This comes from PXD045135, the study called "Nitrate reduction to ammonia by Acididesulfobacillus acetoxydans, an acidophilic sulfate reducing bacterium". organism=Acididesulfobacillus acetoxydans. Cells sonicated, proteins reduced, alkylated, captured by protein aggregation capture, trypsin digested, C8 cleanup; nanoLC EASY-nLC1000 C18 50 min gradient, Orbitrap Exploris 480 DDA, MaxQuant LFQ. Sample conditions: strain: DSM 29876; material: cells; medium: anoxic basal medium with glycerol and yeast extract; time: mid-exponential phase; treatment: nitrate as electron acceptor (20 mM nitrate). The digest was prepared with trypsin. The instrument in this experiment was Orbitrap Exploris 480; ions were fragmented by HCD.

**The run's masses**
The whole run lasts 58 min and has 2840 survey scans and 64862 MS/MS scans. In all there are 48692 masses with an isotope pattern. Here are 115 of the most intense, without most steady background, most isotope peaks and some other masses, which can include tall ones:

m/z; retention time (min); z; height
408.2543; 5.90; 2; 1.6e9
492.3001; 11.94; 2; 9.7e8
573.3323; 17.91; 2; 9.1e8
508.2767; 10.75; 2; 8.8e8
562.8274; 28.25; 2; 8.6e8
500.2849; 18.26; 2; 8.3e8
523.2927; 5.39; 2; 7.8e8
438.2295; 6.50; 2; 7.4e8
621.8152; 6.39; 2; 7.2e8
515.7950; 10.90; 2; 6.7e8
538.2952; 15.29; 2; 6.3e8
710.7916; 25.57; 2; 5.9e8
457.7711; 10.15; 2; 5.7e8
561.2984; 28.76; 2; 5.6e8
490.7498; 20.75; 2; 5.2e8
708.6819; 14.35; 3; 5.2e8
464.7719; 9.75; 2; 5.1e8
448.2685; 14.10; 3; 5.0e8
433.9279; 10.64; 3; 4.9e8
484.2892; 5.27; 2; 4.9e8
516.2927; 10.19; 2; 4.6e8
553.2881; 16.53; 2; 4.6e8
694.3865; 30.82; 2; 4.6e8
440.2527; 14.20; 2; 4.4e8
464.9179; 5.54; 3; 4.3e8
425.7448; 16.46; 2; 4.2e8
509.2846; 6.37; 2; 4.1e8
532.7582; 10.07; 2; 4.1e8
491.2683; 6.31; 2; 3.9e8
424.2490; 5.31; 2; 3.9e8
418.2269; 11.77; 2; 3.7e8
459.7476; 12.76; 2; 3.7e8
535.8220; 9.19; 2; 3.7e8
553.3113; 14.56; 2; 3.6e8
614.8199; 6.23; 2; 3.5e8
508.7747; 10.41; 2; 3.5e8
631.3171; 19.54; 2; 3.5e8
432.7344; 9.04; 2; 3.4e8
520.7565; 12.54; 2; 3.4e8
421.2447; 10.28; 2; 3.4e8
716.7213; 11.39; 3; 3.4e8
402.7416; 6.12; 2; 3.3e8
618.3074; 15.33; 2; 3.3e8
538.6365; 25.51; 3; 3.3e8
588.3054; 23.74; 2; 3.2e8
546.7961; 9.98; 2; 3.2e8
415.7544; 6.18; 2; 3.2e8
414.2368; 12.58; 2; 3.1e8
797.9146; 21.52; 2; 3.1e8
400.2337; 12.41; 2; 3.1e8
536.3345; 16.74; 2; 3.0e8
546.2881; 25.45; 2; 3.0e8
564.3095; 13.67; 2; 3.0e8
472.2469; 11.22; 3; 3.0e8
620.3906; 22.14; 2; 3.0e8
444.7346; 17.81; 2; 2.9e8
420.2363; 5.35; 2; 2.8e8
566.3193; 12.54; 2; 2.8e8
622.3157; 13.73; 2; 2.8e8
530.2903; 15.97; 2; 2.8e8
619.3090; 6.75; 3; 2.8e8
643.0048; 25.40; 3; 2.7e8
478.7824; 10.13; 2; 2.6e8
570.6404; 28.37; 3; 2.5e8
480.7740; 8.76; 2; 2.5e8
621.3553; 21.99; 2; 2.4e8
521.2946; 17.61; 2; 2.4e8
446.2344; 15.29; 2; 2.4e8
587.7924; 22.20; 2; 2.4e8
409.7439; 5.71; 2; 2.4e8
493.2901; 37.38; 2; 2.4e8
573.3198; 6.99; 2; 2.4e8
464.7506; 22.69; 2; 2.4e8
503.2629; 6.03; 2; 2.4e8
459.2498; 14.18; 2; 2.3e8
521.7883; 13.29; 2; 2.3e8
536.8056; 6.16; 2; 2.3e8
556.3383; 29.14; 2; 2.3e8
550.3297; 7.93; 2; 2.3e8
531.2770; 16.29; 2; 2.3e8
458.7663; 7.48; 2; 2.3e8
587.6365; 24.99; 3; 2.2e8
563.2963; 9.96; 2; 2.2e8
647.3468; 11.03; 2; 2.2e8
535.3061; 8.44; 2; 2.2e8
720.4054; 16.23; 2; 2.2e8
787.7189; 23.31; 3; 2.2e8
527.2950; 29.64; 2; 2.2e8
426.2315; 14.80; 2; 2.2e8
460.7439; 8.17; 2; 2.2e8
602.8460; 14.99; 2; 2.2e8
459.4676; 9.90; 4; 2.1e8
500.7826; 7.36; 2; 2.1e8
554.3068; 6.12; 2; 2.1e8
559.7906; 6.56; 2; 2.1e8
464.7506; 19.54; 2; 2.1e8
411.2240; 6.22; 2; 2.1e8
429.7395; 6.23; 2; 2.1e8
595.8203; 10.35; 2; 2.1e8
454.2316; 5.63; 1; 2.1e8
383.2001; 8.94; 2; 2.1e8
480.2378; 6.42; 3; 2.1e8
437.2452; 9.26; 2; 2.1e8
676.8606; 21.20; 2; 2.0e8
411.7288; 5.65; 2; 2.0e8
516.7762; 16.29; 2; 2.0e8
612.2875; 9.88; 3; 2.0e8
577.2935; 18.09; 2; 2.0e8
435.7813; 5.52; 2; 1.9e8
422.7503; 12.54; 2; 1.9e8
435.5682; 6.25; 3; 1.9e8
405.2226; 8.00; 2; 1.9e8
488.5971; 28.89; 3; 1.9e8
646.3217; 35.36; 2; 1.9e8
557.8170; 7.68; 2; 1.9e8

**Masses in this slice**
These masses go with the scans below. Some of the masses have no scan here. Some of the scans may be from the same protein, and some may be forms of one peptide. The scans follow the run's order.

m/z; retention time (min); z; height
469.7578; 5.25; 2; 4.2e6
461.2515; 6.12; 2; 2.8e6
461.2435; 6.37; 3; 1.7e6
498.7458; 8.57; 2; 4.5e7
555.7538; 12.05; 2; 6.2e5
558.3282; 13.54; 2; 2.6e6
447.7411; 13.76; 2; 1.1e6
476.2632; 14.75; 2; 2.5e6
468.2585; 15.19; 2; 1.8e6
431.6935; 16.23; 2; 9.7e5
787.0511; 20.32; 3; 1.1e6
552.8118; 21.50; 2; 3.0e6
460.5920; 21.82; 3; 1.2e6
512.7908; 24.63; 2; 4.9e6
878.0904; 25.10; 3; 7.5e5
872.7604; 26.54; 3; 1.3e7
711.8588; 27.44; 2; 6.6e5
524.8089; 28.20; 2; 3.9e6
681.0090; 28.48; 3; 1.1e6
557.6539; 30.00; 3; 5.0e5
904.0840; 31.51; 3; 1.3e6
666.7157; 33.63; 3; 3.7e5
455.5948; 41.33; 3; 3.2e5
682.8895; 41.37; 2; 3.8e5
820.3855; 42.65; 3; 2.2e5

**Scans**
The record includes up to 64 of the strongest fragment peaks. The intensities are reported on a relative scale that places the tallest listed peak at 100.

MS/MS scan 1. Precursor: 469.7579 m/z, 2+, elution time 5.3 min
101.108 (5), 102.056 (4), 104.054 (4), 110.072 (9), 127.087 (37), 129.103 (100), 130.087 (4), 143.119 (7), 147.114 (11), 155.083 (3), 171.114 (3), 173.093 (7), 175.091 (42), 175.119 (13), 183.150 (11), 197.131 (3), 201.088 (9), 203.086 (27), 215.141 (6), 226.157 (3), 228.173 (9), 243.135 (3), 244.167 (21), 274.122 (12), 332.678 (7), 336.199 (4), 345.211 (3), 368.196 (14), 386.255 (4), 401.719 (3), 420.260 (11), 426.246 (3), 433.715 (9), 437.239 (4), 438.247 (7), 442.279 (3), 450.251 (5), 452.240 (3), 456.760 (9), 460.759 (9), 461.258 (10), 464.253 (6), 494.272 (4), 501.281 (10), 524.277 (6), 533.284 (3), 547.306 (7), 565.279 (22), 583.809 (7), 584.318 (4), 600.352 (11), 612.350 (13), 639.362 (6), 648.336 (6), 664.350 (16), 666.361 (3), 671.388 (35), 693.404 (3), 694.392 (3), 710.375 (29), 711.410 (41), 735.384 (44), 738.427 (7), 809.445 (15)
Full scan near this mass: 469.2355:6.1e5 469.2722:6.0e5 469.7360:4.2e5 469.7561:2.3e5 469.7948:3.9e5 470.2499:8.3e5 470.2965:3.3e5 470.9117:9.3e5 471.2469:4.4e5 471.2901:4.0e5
Fragment assignments:
  101.11 imm(K)
  102.06 imm(E)
  110.07 imm(H)
  129.10 y1-18
  130.09 y1-17
  147.11 y1
  173.09 a2
  201.09 b2
  332.68 b7^2+
  460.76 parent-18^2+
  461.26 parent-18^2+ isotope
  494.27 y4-17
  565.28 b6
  639.36 y6
  664.35 b7
  738.43 y7
Shortlist:
- AEVGAHVQK | fairly confident
Source protein: Uncharacterized protein (DEACI_2097, A0A8S0X1H3)

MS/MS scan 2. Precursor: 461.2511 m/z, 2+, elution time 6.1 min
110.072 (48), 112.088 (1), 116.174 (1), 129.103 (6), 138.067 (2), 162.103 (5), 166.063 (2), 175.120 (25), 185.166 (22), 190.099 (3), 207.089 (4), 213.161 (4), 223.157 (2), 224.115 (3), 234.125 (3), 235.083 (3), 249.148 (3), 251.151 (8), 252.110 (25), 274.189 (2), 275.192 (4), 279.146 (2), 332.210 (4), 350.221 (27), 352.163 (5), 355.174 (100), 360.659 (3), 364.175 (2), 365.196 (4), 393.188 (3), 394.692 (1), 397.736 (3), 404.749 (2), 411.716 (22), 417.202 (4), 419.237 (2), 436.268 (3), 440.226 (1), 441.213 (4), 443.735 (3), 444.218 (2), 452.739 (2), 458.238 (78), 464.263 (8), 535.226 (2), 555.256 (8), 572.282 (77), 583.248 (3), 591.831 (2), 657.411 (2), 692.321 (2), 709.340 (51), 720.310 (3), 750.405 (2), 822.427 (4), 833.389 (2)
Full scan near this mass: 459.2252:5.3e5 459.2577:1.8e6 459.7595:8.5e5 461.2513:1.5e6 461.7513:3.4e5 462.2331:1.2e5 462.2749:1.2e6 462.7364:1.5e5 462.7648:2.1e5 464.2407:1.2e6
Fragment assignments:
  110.07 imm(H)
  112.09 imm(R-17)
  175.12 y1
  185.17 a2
  213.16 b2
  223.16 internal-LH-28
  224.12 internal-HN-28
  251.15 internal-LH
  252.11 internal-HN
  332.21 b3-18
  350.22 b3
  355.17 y6^2+
  365.20 internal-LHN
  411.72 y7^2+
  436.27 a4
  440.23 y4-18
  441.21 y4-17
  452.74 parent-17^2+
  458.24 y4
  464.26 b4
  555.26 y5-17
  572.28 y5
  692.32 y6-17
  709.34 y6
  822.43 y7
Shortlist:
- VLHNPADR | confident
Source protein: ATP-dependent DNA helicase PcrA (DEACI_2843, A0A8S0W4G3)

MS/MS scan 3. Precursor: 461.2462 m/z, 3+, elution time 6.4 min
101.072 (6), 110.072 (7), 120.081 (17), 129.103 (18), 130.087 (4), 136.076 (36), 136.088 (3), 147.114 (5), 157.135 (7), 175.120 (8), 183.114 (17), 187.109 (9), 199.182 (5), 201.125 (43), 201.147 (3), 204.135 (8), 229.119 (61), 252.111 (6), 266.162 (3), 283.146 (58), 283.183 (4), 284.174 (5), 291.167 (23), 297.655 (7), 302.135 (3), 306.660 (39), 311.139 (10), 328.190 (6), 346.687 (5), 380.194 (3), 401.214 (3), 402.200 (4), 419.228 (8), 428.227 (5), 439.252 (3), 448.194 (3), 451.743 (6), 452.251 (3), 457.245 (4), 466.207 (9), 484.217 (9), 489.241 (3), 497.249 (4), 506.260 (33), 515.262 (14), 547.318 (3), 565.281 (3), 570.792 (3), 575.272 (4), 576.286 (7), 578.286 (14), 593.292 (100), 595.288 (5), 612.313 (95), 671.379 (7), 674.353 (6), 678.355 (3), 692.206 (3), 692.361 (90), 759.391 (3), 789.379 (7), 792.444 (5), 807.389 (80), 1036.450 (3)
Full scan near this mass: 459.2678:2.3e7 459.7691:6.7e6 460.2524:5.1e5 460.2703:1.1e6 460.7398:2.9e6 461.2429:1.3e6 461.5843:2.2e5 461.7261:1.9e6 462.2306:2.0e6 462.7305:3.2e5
Fragment assignments: no assignments
Shortlist: no confident match

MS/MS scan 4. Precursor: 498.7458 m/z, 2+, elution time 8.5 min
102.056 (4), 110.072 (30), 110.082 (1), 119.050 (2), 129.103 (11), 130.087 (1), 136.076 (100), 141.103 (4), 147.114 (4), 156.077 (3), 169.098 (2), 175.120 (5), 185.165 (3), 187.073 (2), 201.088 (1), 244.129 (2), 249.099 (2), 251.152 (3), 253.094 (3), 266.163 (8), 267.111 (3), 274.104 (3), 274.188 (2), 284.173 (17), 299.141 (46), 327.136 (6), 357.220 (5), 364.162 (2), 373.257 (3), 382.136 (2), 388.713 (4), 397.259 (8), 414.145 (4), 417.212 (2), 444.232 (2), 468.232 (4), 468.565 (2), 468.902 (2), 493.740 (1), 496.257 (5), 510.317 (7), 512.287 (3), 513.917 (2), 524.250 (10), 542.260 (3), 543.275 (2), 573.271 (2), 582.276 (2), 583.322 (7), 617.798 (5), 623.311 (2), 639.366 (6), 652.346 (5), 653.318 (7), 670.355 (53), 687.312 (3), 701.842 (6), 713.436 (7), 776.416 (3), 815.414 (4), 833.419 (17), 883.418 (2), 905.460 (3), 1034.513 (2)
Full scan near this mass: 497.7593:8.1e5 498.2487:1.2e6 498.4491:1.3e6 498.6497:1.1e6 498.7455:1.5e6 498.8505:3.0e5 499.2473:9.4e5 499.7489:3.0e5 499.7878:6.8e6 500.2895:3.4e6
Fragment assignments:
  110.07 imm(H)
  129.10 y1-18
  130.09 y1-17
  136.08 imm(Y)
  147.11 y1
  187.07 internal-AD
  251.15 internal-IH
  266.16 y2-18
  274.10 internal-SAD
  284.17 y2
  299.14 a2
  327.14 b2
  397.26 y3
  417.21 y7^2+
  512.29 y4
  583.32 y5
  652.35 y6-18
  670.36 y6
  815.41 y7-18
  833.42 y7
Shortlist:
- YYSADIHK | confident
Source protein: Polyamine aminopropyltransferase (speE, A0A8S0W6K7)
Probable second peptide in the scan: VLKDHEPEHPAAEEEHEHVVR, charge 5, m/z 498.25; its peaks: y1 175.12, y2 274.19, y3 373.26, y4 510.32, y6 776.42, y7 905.46, y8 1034.51

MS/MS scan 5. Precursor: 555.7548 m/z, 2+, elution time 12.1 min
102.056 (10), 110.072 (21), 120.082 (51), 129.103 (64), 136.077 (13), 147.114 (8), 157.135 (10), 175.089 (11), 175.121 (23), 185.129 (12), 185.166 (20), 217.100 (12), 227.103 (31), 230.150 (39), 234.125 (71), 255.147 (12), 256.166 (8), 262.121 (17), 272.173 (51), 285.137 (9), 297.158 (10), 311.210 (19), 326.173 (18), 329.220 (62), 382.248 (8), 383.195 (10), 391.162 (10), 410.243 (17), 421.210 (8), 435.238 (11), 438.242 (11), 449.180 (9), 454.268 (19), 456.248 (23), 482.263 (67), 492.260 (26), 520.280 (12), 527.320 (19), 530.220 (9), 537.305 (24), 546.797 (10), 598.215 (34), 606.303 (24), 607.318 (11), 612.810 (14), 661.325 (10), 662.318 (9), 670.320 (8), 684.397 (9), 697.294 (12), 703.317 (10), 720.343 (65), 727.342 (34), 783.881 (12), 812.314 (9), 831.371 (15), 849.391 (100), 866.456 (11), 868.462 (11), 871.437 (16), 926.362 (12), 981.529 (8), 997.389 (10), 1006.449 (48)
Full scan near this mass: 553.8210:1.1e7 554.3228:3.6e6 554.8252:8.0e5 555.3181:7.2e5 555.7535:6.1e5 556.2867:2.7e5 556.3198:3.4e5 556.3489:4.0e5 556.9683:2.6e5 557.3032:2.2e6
Fragment assignments:
  102.06 imm(E)
  120.08 imm(F)
  136.08 imm(Y)
  175.12 y1
  234.13 a2
  255.15 y2-17
  262.12 b2
  272.17 y2
  391.16 b3
  435.24 y3
  449.18 internal-NNGY
  492.26 y4
  606.30 y5
  703.32 y6-17
  720.34 y6
  831.37 y7-18
  849.39 y7
Shortlist:
- NFENNGYPR | confident
Source protein: ABC transporter (DEACI_2646, A0A8S0Y3E8)

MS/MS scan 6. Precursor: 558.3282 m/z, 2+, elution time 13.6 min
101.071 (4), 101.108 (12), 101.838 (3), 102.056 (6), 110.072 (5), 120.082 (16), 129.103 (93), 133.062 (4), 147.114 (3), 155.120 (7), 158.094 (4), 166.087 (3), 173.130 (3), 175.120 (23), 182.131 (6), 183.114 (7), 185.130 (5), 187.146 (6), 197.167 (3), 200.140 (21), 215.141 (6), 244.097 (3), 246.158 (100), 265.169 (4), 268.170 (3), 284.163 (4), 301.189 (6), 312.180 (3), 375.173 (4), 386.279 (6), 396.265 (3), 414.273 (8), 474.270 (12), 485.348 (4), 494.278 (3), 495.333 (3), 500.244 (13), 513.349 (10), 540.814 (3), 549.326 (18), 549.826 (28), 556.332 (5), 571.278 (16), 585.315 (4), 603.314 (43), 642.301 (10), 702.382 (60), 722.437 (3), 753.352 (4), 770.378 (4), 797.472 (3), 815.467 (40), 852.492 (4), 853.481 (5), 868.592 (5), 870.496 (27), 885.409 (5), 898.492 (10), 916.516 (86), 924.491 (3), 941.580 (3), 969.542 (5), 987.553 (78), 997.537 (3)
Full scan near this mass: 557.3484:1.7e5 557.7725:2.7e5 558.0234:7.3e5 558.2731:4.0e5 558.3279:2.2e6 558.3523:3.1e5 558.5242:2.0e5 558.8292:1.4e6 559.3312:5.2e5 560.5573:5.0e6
Fragment assignments:
  101.11 a1
  102.06 imm(E)
  158.09 y1-17
  175.12 y1
  182.13 b2-18
  183.11 b2-17
  187.15 internal-TL-28
  200.14 b2
  215.14 internal-TL
  246.16 y2
  284.16 b3-17
  301.19 b3
  386.28 a4
  396.27 b4-18
  414.27 b4
  474.27 y4
  494.28 y9^2+
  495.33 b5-18
  549.33 parent-18^2+
  603.31 y5
  702.38 y6
  815.47 y7
  852.49 b8-18
  870.50 b8
  916.52 y8
  969.54 y9-18
  987.55 y9
Shortlist:
- KATLVEIDAR | confident
Source protein: Polyamine aminopropyltransferase (speE, A0A8S0W6K7)
Probable second peptide in the scan: VKHETSLEFNSADQAAGMHR, charge 4, m/z 557.77; its peaks: y2 312.18, y4 500.24, y5 571.28, y7 770.38, y8 885.41

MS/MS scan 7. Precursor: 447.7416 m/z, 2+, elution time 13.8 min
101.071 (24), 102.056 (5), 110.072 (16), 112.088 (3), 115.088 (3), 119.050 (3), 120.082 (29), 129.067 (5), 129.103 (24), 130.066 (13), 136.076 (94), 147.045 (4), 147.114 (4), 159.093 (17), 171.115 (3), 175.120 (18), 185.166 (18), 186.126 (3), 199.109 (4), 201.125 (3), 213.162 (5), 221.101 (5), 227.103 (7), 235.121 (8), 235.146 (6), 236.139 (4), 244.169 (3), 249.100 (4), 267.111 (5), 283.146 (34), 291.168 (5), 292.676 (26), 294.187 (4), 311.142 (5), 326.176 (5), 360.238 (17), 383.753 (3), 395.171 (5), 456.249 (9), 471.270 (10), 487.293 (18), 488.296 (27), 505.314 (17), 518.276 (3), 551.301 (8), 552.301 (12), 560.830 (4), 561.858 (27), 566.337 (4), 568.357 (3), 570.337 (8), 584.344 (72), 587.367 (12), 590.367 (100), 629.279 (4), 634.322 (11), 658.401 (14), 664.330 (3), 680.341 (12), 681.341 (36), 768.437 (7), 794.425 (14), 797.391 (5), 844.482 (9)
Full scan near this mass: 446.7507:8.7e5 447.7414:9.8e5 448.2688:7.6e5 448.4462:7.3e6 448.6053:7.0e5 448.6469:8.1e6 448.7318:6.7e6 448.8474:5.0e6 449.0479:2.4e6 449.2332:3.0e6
Fragment assignments:
  120.08 imm(F)
  129.10 y1-18
  136.08 imm(Y)
  147.11 y1
  186.13 y2-18
  235.15 y5-18^2+
  283.15 a2
  291.17 y3
  292.68 y6^2+
  311.14 b2
  487.29 y5
  566.34 y6-18
  584.34 y6
Shortlist:
- FYPPVSGK | fairly confident
Source protein: Membrane-bound metallopeptidase (DEACI_0052, A0A8S0X2R3)
Probable second peptide in the scan: GAEHPHLAQKPEVWAVQGKR, charge 5, m/z 448.45; its peaks: b2 129.07, y1 175.12, y3 360.24, b4 395.17, y4 488.30, y5 587.37, y6 658.40, y7 844.48

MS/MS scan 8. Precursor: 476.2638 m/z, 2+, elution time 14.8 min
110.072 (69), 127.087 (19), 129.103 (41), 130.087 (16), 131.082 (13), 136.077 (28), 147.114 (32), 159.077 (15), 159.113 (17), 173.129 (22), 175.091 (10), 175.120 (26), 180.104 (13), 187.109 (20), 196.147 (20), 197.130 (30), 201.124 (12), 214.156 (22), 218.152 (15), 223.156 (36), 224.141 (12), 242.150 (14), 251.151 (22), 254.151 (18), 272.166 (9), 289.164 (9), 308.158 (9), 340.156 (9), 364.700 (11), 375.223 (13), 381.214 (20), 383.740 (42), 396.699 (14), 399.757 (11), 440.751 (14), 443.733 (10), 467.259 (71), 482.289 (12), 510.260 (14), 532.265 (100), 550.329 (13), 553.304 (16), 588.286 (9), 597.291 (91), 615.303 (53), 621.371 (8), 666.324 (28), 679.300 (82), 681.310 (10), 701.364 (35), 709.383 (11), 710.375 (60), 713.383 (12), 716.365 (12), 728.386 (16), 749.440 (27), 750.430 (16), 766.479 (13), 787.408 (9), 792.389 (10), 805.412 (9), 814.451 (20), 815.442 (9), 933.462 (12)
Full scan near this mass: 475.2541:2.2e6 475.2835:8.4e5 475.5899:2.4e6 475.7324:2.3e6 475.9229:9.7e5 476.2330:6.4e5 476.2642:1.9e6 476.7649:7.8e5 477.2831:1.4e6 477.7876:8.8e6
Fragment assignments:
  129.10 y1-18
  130.09 y1-17
  136.08 imm(Y)
  147.11 y1
  201.12 y2-17
  214.16 a2
  218.15 y2
  224.14 b2-18
  242.15 b2
  381.21 y3
  467.26 parent-18^2+
  510.26 y4
  553.30 b5-18
  597.29 y5
  710.38 y6
  716.37 b6-18
  787.41 b7-18
  805.41 b7
Shortlist:
- QLISEYAK | confident
Source protein: ATP-dependent DNA helicase PcrA (DEACI_2843, A0A8S0W4G3)

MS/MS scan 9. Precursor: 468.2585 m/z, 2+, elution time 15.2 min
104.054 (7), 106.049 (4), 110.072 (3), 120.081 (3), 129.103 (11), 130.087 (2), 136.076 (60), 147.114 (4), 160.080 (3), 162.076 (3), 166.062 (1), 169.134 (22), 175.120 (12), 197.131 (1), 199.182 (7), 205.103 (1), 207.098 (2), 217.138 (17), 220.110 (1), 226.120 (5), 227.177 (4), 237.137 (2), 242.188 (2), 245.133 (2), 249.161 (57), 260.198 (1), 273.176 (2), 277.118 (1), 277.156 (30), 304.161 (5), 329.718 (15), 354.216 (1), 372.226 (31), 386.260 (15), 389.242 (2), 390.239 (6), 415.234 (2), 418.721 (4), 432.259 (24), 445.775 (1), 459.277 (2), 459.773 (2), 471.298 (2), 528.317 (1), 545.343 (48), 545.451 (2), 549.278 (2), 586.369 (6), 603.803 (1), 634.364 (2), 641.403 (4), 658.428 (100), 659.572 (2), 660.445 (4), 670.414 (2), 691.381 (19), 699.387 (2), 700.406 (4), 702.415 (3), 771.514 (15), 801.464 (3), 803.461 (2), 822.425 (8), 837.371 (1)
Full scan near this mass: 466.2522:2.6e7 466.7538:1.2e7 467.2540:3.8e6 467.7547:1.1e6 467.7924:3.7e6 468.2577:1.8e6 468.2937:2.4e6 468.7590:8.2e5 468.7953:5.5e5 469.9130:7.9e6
Fragment assignments:
  104.05 imm(M)
  129.10 y1-18
  130.09 y1-17
  136.08 imm(Y)
  147.11 y1
  217.14 a2
  245.13 b2
  354.22 y3-18
  372.23 y3
  471.30 y4
  634.36 y5
  691.38 y6
  822.43 y7
Shortlist:
- LMGYVPQK | confident
Source protein: ABC transporter (DEACI_2646, A0A8S0Y3E8)

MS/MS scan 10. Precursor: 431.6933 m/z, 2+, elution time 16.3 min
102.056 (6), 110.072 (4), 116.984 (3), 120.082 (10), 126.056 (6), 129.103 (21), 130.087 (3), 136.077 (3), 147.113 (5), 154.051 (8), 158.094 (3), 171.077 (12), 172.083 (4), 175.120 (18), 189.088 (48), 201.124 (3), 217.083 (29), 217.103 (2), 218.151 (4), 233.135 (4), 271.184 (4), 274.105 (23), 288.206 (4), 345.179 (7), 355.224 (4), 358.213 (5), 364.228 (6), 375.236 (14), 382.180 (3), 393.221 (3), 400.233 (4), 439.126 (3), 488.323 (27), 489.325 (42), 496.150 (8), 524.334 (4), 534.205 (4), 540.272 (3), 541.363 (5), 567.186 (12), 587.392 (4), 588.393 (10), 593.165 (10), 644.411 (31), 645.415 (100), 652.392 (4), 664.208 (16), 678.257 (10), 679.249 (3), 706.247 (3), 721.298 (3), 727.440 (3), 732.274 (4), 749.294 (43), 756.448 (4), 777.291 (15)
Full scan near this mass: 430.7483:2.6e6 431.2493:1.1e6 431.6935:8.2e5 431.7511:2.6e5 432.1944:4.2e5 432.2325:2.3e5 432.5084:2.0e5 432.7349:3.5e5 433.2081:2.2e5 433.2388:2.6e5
Fragment assignments: no assignments
Shortlist: unidentified

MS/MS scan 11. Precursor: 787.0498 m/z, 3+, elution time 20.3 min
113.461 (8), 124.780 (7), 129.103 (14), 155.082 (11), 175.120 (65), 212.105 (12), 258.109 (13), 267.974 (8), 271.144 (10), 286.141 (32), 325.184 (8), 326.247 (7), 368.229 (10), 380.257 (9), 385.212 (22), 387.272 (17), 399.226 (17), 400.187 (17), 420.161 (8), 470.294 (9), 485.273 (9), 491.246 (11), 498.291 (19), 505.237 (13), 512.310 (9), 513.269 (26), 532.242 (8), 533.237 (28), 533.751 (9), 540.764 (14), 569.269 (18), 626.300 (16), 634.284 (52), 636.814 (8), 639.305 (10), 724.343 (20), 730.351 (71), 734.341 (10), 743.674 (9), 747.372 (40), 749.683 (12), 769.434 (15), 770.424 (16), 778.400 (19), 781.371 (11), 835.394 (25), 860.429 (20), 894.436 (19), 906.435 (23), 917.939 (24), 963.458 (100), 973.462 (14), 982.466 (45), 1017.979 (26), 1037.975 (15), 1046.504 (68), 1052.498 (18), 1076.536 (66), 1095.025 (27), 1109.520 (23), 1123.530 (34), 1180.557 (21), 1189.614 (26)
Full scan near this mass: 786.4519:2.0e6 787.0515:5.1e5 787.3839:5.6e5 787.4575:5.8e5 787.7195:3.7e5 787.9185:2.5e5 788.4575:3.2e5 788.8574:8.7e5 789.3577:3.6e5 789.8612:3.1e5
Fragment assignments:
  155.08 internal-GP
  175.12 y1
  212.11 internal-GPG
  258.11 y5-18^2+
  325.18 b4
  533.24 y5
  634.28 y6
  724.34 b16-18^2+
  730.35 y7-17
  747.37 y7
  778.40 b8-18
  781.37 parent-17^3+
  860.43 y17^2+
  894.44 y8
  917.94 y18^2+
  973.46 y19-18^2+
  982.47 y19^2+
  1017.98 y20^2+
  1037.98 y21-17^2+
  1046.50 y21^2+
  1052.50 y10
  1095.03 y22^2+
  1109.52 y11
  1123.53 y23^2+
  1180.56 y12
Shortlist:
- LGPGAEDRPGTQAGGTFLTGGEDR | confident
Source protein: ATP-dependent DNA helicase PcrA (DEACI_2843, A0A8S0W4G3)
Probable second peptide in the scan: VGEVILGATSEQGGTR, charge 2, m/z 787.42; its peaks: b3 286.14, b4 385.21, b5 498.29, y8 835.39, y9 906.44, y10 963.46, y11 1076.54

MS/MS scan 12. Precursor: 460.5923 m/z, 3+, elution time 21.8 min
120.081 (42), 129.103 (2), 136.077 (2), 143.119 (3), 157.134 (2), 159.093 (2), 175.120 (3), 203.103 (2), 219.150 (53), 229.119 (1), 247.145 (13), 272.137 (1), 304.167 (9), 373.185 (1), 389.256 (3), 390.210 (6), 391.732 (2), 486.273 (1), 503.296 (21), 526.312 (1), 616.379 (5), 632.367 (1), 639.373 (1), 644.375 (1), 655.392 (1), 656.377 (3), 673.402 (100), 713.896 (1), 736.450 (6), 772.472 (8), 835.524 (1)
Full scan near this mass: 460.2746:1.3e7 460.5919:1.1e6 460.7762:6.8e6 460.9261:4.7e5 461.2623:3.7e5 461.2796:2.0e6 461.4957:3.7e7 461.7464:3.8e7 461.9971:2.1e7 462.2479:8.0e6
Fragment assignments:
  129.10 y1-18
  229.12 b2
Shortlist:
- VEVVVDDGIAHVK | tentative
Source protein: Polyamine aminopropyltransferase (speE, A0A8S0W6K7), if the peptide is right
Probable second peptide in the scan: FVGILTNR, charge 2, m/z 460.27; its peaks: y1 175.12, b2 247.15, b3 304.17, y3 390.21, y4 503.30, y5 616.38, y6 673.40, y7 772.47

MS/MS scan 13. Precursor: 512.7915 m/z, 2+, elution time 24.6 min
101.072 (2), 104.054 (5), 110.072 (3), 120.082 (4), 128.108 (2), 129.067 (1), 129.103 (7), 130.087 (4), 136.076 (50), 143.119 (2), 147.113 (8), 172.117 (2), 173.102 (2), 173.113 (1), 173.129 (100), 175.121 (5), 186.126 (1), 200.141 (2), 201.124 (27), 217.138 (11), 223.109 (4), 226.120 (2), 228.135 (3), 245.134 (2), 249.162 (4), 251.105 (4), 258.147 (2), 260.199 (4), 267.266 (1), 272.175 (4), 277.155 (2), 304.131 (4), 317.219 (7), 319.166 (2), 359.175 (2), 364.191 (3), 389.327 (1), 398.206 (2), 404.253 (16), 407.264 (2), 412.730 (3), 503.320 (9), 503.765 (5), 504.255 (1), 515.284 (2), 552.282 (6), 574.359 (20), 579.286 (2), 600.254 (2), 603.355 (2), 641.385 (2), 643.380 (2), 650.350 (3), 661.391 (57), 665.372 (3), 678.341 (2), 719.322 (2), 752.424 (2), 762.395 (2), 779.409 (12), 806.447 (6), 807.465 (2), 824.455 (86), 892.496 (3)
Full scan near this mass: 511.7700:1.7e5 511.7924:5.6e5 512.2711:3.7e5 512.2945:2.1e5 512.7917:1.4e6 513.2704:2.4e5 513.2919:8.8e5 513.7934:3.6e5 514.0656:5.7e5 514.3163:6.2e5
Fragment assignments:
  129.10 y1-18
  130.09 y1-17
  136.08 imm(Y)
  147.11 y1
  173.13 a2
  201.12 b2
  223.11 internal-YS-28
  249.16 internal-LY-28
  251.11 internal-YS
  258.15 internal-SAV
  260.20 y2
  277.16 internal-LY
  317.22 y3
  364.19 b3
  404.25 y4
  412.73 y8^2+
  503.32 y5
  574.36 y6
  643.38 y7-18
  661.39 y7
  806.45 y8-18
  824.46 y8
Shortlist:
- SLYSAVSGLK | confident
Source protein: Flagellar hook protein FlgE (DEACI_0212, A0A8S0X137)
Probable second peptide in the scan: MLNLYVDR, charge 2, m/z 512.28; its peaks: y1 175.12, b2 245.13, b3 359.18, y4 552.28, y6 779.41, y7 892.50

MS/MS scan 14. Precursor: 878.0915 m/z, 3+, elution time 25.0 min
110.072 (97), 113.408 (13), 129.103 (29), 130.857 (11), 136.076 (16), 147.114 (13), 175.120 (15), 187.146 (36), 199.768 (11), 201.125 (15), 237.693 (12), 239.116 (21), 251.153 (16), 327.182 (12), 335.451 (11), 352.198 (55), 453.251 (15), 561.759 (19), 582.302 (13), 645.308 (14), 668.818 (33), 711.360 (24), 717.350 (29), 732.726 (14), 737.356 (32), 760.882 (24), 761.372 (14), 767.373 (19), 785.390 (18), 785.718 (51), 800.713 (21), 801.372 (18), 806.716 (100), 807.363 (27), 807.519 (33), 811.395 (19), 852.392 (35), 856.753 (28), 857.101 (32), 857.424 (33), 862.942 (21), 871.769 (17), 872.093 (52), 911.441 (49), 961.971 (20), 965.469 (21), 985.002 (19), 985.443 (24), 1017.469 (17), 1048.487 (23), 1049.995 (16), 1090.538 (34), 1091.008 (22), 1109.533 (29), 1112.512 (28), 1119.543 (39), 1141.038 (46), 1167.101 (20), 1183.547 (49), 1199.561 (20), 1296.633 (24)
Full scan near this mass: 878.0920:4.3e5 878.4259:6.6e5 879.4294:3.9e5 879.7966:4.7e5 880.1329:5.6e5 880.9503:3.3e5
Fragment assignments:
  110.07 imm(H)
  136.08 imm(Y)
  175.12 y1
  187.15 a2
  239.12 internal-HT
  251.15 internal-LH
  352.20 b3
  453.25 b4
  582.30 b5
  668.82 b11^2+
  717.35 y12^2+
  737.36 y6
  760.88 b13^2+
  806.72 y20^3+
  811.40 b7
  852.39 y7
  872.09 parent-18^3+
  911.44 y15^2+
  961.97 y16^2+
  965.47 y8
  1017.47 y17-17^2+
  1112.51 y9
  1119.54 y10-64
  1141.04 y19^2+
  1183.55 y10
  1199.56 b10
  1296.63 y11
Shortlist:
- TLHTEQTPYQHLAM[Oxidation]IDTEQFGR | confident
Source protein: Polyamine aminopropyltransferase (speE, A0A8S0W6K7)

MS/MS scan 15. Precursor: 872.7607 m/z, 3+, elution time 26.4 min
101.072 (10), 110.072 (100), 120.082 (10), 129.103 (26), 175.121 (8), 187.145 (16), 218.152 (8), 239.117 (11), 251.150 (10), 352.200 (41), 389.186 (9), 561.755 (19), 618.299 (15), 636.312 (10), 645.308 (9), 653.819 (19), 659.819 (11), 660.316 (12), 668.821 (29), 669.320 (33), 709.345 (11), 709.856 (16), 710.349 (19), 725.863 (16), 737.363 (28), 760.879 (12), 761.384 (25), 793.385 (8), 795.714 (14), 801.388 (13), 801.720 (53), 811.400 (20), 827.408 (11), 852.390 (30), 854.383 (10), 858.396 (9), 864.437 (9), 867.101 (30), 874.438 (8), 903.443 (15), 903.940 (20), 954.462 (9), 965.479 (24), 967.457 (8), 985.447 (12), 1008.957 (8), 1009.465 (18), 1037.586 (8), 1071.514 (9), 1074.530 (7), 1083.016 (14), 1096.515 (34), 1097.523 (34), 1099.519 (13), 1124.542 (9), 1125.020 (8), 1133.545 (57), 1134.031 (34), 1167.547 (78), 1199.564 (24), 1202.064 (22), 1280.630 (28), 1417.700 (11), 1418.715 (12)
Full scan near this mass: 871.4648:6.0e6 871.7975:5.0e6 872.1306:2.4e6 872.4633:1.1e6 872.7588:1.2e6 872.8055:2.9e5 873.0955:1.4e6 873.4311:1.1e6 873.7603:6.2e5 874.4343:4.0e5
Compared with scan 14, this peptide measures about 15.99 Da lighter. Recurring here: scan 14's b7, b10, b11^2+, b13^2+, y1, y6, y7 and y8. Shifted by that mass, divided by the ion's charge: scan 14's y9 to 1096.52, y10 to 1167.55, y11 to 1280.63, y12^2+ to 709.35, y15^2+ to 903.44.
Fragment assignments:
  101.07 imm(Q)
  110.07 imm(H)
  120.08 imm(F)
  175.12 y1
  187.15 a2
  239.12 internal-HT
  251.15 internal-LH
  352.20 b3
  389.19 internal-PYQ
  618.30 y5-18
  636.31 y5
  659.82 b11-18^2+
  660.32 b11-17^2+
  668.82 b11^2+
  669.32 b11^2+ isotope
  709.35 y12^2+
  710.35 b6
  737.36 y6
  760.88 b13^2+
  793.39 b7-18
  811.40 b7
  852.39 y7
  874.44 b15-17^2+
  903.44 y15^2+
  903.94 y15^2+ isotope
  965.48 y8
  1009.47 y17-17^2+
  1071.51 b9
  1096.52 y9
  1097.52 y9 isotope
  1124.54 y19-17^2+
  1167.55 y10
  1199.56 b10
  1280.63 y11
  1417.70 y12
  1418.72 y12 isotope
Shortlist:
- TLHTEQTPYQHLAMIDTEQFGR | confident
Source protein: Polyamine aminopropyltransferase (speE, A0A8S0W6K7)

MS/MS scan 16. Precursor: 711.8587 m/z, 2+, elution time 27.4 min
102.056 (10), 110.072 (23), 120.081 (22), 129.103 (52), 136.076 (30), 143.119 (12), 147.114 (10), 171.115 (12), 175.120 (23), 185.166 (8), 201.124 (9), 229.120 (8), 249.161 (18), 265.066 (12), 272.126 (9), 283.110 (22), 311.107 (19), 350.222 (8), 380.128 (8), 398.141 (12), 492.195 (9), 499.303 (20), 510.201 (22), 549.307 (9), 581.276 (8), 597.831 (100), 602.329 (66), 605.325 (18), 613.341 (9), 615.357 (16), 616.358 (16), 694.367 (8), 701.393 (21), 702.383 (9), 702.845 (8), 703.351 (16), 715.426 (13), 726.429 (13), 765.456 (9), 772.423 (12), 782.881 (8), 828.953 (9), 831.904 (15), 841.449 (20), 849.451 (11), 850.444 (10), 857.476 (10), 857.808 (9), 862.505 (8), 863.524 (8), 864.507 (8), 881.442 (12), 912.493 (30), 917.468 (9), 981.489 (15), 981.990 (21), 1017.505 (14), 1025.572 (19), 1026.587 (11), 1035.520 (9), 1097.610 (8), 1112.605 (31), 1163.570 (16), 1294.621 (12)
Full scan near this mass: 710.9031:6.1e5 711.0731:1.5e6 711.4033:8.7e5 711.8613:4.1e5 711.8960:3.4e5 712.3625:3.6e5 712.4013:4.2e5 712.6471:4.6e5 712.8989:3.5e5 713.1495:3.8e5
Fragment assignments:
  136.08 imm(Y)
  175.12 y1
  283.11 a2
  311.11 b2
  380.13 b3-18
  398.14 b3
  499.30 y4
  613.34 y5
  702.85 parent-18^2+
  703.35 parent-17^2+
  726.43 y6
  841.45 y7
  912.49 y8
  1025.57 y9
  1112.61 y10
Shortlist:
- M[Oxidation]YSLADLNPVQR | confident
Source protein: ATP-dependent DNA helicase PcrA (DEACI_2843, A0A8S0W4G3)

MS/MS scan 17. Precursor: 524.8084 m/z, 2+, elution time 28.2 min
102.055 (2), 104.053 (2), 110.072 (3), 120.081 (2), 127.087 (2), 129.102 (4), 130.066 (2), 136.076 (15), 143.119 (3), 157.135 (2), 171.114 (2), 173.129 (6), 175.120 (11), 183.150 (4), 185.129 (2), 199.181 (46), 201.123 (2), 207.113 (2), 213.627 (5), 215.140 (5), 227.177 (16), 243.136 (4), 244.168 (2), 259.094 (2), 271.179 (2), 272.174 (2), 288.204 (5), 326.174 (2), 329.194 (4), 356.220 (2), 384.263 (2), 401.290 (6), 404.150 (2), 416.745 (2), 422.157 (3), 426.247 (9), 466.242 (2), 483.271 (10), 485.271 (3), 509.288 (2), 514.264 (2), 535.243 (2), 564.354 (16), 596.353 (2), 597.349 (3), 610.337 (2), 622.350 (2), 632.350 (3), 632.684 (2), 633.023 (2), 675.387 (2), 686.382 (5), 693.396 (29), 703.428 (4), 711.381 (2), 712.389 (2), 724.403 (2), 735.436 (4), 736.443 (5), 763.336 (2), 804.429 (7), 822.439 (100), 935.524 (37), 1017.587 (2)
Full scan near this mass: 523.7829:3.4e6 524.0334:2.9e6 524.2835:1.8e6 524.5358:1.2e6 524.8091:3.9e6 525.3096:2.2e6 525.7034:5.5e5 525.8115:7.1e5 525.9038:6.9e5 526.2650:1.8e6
Fragment assignments:
  102.06 imm(E)
  136.08 imm(Y)
  175.12 y1
  199.18 a2
  215.14 internal-LE-28
  227.18 b2
  243.14 internal-LE
  259.09 internal-EE
  271.18 y2-17
  288.20 y2
  356.22 b3
  384.26 y3-17
  401.29 y3
  404.15 internal-EEY-18
  422.16 internal-EEY
  535.24 internal-LEEY
  564.35 y4
  675.39 y5-18
  693.40 y5
  804.43 y6-18
  822.44 y6
  935.52 y7
Shortlist:
- ILEEYLLR | confident
Source protein: ATP-dependent DNA helicase PcrA (DEACI_2843, A0A8S0W4G3)
Probable second peptide in the scan: KVHAWIPIDGTYDLGPGPR, charge 4, m/z 523.78; its peaks: y2 272.17, y3 329.19, y4 426.25, y5 483.27, y6 596.35, b5 622.35, y7 711.38, b6 735.44

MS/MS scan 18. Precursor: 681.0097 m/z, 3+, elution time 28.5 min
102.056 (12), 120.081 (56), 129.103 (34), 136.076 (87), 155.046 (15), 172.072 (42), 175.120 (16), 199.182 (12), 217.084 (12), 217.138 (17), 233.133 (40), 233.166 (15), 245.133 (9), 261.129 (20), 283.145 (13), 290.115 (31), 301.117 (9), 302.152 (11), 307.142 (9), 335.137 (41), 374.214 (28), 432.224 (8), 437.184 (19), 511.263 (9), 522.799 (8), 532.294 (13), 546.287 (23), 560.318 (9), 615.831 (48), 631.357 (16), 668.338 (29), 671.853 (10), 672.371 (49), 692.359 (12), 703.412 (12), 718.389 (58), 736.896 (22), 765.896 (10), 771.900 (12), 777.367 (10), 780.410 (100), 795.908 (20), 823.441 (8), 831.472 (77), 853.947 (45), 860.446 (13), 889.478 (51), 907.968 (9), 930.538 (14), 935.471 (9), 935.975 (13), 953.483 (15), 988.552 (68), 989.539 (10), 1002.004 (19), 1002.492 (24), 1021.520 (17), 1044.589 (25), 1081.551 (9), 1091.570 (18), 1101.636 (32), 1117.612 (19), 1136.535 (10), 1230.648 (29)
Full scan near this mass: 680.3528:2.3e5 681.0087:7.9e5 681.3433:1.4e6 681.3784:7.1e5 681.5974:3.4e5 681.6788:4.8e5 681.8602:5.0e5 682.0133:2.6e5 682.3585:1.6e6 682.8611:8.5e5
Fragment assignments:
  102.06 imm(E)
  120.08 imm(F)
  136.08 imm(Y)
  155.05 b2-17
  172.07 b2
  175.12 y1
  217.08 internal-SE
  301.12 internal-GEN
  307.14 a3
  335.14 b3
  432.22 y3
  522.80 y9^2+
  560.32 y4
  615.83 y11^2+
  631.36 y5
  672.37 y12^2+
  718.39 y6
  736.90 y13^2+
  771.90 y14-17^2+
  780.41 y14^2+
  831.47 y7
  853.95 y15^2+
  930.54 y8
  935.47 y16^2+
  935.98 y16^2+ isotope
  1044.59 y9
  1230.65 y11
Shortlist:
- GNYFSELGENVISAKQER | confident
Source protein: Dimethylamine corrinoid protein 3 (DEACI_1355, A0A8S0XWG7)

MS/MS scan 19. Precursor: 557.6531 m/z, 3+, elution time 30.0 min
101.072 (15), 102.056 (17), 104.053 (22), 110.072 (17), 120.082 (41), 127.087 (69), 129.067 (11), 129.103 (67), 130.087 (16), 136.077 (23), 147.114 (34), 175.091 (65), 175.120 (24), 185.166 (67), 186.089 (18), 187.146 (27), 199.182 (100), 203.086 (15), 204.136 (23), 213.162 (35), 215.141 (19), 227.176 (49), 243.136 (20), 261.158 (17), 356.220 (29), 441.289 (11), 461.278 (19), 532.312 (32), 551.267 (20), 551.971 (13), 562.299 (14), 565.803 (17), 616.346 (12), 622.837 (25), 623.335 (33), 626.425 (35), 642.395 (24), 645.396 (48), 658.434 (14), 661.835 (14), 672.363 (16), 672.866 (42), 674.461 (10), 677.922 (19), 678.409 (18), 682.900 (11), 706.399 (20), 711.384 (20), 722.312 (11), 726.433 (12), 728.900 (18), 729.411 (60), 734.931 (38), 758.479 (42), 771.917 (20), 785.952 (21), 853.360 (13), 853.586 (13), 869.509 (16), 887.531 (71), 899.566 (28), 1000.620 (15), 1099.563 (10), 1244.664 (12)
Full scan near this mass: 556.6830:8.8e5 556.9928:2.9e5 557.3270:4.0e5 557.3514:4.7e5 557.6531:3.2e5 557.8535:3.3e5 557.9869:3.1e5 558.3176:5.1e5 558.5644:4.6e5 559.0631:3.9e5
Fragment assignments:
  102.06 imm(E)
  104.05 imm(M)
  129.10 y1-18
  130.09 y1-17
  147.11 y1
  175.09 a2
  203.09 b2
  204.14 y2
  551.97 parent-17^3+
  626.43 y6
  642.40 y12^2+
  677.92 y13^2+
  726.43 y14-17^2+
  734.93 y14^2+
  853.59 y8
Shortlist:
- AMNAGMELVKPLLVGK | fairly confident
Source protein: Dimethylamine corrinoid protein 3 (DEACI_1355, A0A8S0XWG7)
Probable second peptide in the scan: LLELLATVNK, charge 2, m/z 557.35; its peaks: b2 227.18, y2 261.16, b3 356.22, y4 461.28, y5 532.31, y6 645.40, y7 758.48

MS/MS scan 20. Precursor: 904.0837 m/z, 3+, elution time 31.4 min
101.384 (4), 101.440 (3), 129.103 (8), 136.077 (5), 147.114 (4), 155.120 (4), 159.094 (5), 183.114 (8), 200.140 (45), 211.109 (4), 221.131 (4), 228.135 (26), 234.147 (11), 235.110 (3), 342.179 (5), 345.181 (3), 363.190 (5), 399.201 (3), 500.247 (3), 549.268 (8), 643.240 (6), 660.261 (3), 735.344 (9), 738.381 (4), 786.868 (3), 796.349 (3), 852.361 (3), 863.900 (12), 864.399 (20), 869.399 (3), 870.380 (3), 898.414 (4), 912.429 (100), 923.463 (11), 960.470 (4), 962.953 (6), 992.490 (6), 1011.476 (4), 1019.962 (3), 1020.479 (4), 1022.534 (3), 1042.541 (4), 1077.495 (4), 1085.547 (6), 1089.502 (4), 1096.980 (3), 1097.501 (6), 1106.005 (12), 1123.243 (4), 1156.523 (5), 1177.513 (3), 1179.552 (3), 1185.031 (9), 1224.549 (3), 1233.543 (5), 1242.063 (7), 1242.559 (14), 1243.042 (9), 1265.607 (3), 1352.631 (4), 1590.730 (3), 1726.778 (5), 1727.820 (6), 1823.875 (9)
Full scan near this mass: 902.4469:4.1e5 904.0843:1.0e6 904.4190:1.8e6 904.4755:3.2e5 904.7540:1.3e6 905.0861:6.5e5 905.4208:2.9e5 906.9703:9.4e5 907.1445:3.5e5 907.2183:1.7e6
Fragment assignments:
  129.10 y1-18
  136.08 imm(Y)
  147.11 y1
  159.09 imm(W)
  200.14 a2
  211.11 b2-17
  228.14 b2
  234.15 y2
  342.18 b3
  345.18 y3-18
  363.19 y3
  399.20 b4
  500.25 b5
  549.27 y4
  735.34 y5
  786.87 y12^2+
  863.90 y14^2+
  864.40 y6
  870.38 b9-17
  898.41 parent-17^3+
  912.43 y15^2+
  962.95 y16^2+
  992.49 y7
  1011.48 y17-17^2+
  1019.96 y17^2+
  1077.50 y18^2+
  1096.98 y19-18^2+
  1097.50 y19-17^2+
  1106.01 y19^2+
  1156.52 y20^2+
  1177.51 b13-18
  1185.03 y21^2+
  1233.54 y22-17^2+
  1242.06 y22^2+
  1242.56 y22^2+ isotope
  1265.61 y9
  1352.63 y10
  1726.78 y14
  1823.88 y15
Shortlist:
- NLNGTGDNTPPGGYSSWKEWWESK | confident
Source protein: Uncharacterized protein (DEACI_2097, A0A8S0X1H3)

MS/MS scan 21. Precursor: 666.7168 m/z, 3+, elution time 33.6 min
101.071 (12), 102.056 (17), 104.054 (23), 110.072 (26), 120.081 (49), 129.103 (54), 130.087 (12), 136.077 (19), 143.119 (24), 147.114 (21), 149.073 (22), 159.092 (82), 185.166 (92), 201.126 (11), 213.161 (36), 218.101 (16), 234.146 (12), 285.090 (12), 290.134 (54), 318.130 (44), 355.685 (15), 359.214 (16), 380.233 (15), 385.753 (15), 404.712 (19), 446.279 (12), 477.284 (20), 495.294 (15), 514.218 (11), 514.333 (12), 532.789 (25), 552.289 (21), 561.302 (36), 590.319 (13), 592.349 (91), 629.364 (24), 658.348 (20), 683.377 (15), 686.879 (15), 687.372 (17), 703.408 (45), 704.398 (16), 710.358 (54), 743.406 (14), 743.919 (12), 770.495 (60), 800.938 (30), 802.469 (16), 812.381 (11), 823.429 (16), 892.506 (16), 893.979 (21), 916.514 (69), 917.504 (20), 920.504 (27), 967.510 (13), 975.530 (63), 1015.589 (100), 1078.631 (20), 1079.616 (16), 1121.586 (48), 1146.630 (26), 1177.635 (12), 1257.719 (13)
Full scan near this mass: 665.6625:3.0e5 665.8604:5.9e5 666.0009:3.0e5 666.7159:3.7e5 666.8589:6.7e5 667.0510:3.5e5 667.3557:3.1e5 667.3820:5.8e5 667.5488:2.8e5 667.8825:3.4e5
Fragment assignments:
  136.08 imm(Y)
  355.69 b6^2+
  380.23 y4-18
  495.29 y5
  592.35 y6
  710.36 b6
  743.41 b13-18^2+
  743.92 b13-17^2+
  800.94 b14^2+
  892.51 a8
  920.50 b8
  1078.63 y10
Shortlist:
- DNRPLNPLPYLIPPPGKP | fairly confident
Source protein: Membrane-bound metallopeptidase (DEACI_0052, A0A8S0X2R3)
Probable second peptide in the scan: WMVNVLQEVSK, charge 2, m/z 666.86; its peaks: y1 147.11, y2 234.15, b2 318.13, y5 590.32, y7 802.47, y8 916.51, y10 1146.63

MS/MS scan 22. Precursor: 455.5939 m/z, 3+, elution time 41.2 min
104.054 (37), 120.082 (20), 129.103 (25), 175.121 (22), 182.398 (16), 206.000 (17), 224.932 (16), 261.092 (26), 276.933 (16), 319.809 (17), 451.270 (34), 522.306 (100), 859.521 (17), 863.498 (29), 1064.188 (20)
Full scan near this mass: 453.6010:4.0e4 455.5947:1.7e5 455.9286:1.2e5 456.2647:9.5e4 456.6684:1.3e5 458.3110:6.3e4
Fragment assignments:
  104.05 imm(M)
  175.12 y1
  261.09 b2
  451.27 y3
  522.31 y4
  863.50 y7
Shortlist:
- MEIKDILAYLR | confident
Source protein: ATP-dependent DNA helicase PcrA (DEACI_2843, A0A8S0W4G3)

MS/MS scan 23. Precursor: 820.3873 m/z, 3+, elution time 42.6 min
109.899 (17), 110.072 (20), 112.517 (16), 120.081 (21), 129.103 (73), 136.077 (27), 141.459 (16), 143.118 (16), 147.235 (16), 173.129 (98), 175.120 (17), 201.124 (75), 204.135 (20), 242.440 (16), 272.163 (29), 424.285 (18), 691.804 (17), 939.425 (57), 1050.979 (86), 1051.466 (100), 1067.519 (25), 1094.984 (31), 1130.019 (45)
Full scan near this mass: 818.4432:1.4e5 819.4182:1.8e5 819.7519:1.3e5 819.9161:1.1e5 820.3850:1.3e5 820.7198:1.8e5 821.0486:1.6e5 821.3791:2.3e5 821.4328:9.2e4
Fragment assignments: no assignments
Shortlist: not identified

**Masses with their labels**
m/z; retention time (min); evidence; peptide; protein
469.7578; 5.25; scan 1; AEVGAHVQK; Uncharacterized protein (A0A8S0X1H3)
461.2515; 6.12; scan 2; VLHNPADR; ATP-dependent DNA helicase PcrA (A0A8S0W4G3)
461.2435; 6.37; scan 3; unknown; -
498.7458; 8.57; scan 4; YYSADIHK; speE
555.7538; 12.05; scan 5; NFENNGYPR; ABC transporter (A0A8S0Y3E8)
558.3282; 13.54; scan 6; KATLVEIDAR; speE
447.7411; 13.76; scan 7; FYPPVSGK; Membrane-bound metallopeptidase (A0A8S0X2R3)
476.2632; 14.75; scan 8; QLISEYAK; ATP-dependent DNA helicase PcrA (A0A8S0W4G3)
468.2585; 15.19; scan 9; LMGYVPQK; ABC transporter (A0A8S0Y3E8)
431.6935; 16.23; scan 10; unknown; -
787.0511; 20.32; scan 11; LGPGAEDRPGTQAGGTFLTGGEDR; ATP-dependent DNA helicase PcrA (A0A8S0W4G3)
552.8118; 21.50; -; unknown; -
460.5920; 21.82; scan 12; VEVVVDDGIAHVK (only a guess); speE, if the peptide is right
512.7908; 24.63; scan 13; SLYSAVSGLK; Flagellar hook protein FlgE (A0A8S0X137)
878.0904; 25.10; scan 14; TLHTEQTPYQHLAM[Oxidation]IDTEQFGR; speE
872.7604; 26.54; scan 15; TLHTEQTPYQHLAMIDTEQFGR; speE
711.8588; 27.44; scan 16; M[Oxidation]YSLADLNPVQR; ATP-dependent DNA helicase PcrA (A0A8S0W4G3)
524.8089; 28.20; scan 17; ILEEYLLR; ATP-dependent DNA helicase PcrA (A0A8S0W4G3)
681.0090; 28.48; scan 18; GNYFSELGENVISAKQER; Dimethylamine corrinoid protein 3 (A0A8S0XWG7)
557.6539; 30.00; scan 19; AMNAGMELVKPLLVGK; Dimethylamine corrinoid protein 3 (A0A8S0XWG7)
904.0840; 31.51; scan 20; NLNGTGDNTPPGGYSSWKEWWESK; Uncharacterized protein (A0A8S0X1H3)
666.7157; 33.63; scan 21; DNRPLNPLPYLIPPPGKP; Membrane-bound metallopeptidase (A0A8S0X2R3)
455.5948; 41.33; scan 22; MEIKDILAYLR; ATP-dependent DNA helicase PcrA (A0A8S0W4G3)
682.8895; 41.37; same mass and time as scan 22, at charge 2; MEIKDILAYLR; ATP-dependent DNA helicase PcrA (A0A8S0W4G3)
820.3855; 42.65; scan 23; unknown; -

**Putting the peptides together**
- Scans 1 and 20: 2 peptides of Uncharacterized protein (DEACI_2097, A0A8S0X1H3). These scans cover residues 6-29 and 46-54 of its 92 residues.
- Scans 2, 8, 11, 16, 17 and 22: 6 peptides of ATP-dependent DNA helicase PcrA (DEACI_2843, A0A8S0W4G3). These scans cover residues 1-12, 361-368, 385-403, 553-576 and 825-832 of its 836 residues.
- Scans 4, 6, 14 and 15: 3 peptides of Polyamine aminopropyltransferase (speE, A0A8S0W6K7). These scans cover residues 22-43, 101-110 and 255-262 of its 276 residues. Scan 12 may belong here too.
- Scans 5 and 9: 2 peptides of ABC transporter (DEACI_2646, A0A8S0Y3E8). These scans cover residues 82-89 and 262-270 of its 281 residues.
- Scans 7 and 21: 2 peptides of Membrane-bound metallopeptidase (DEACI_0052, A0A8S0X2R3). These scans cover residues 123-130 and 232-249 of its 249 residues.
- Scans 18 and 19: 2 peptides of Dimethylamine corrinoid protein 3 (DEACI_1355, A0A8S0XWG7). These scans cover residues 2-19 and 69-84 of its 212 residues.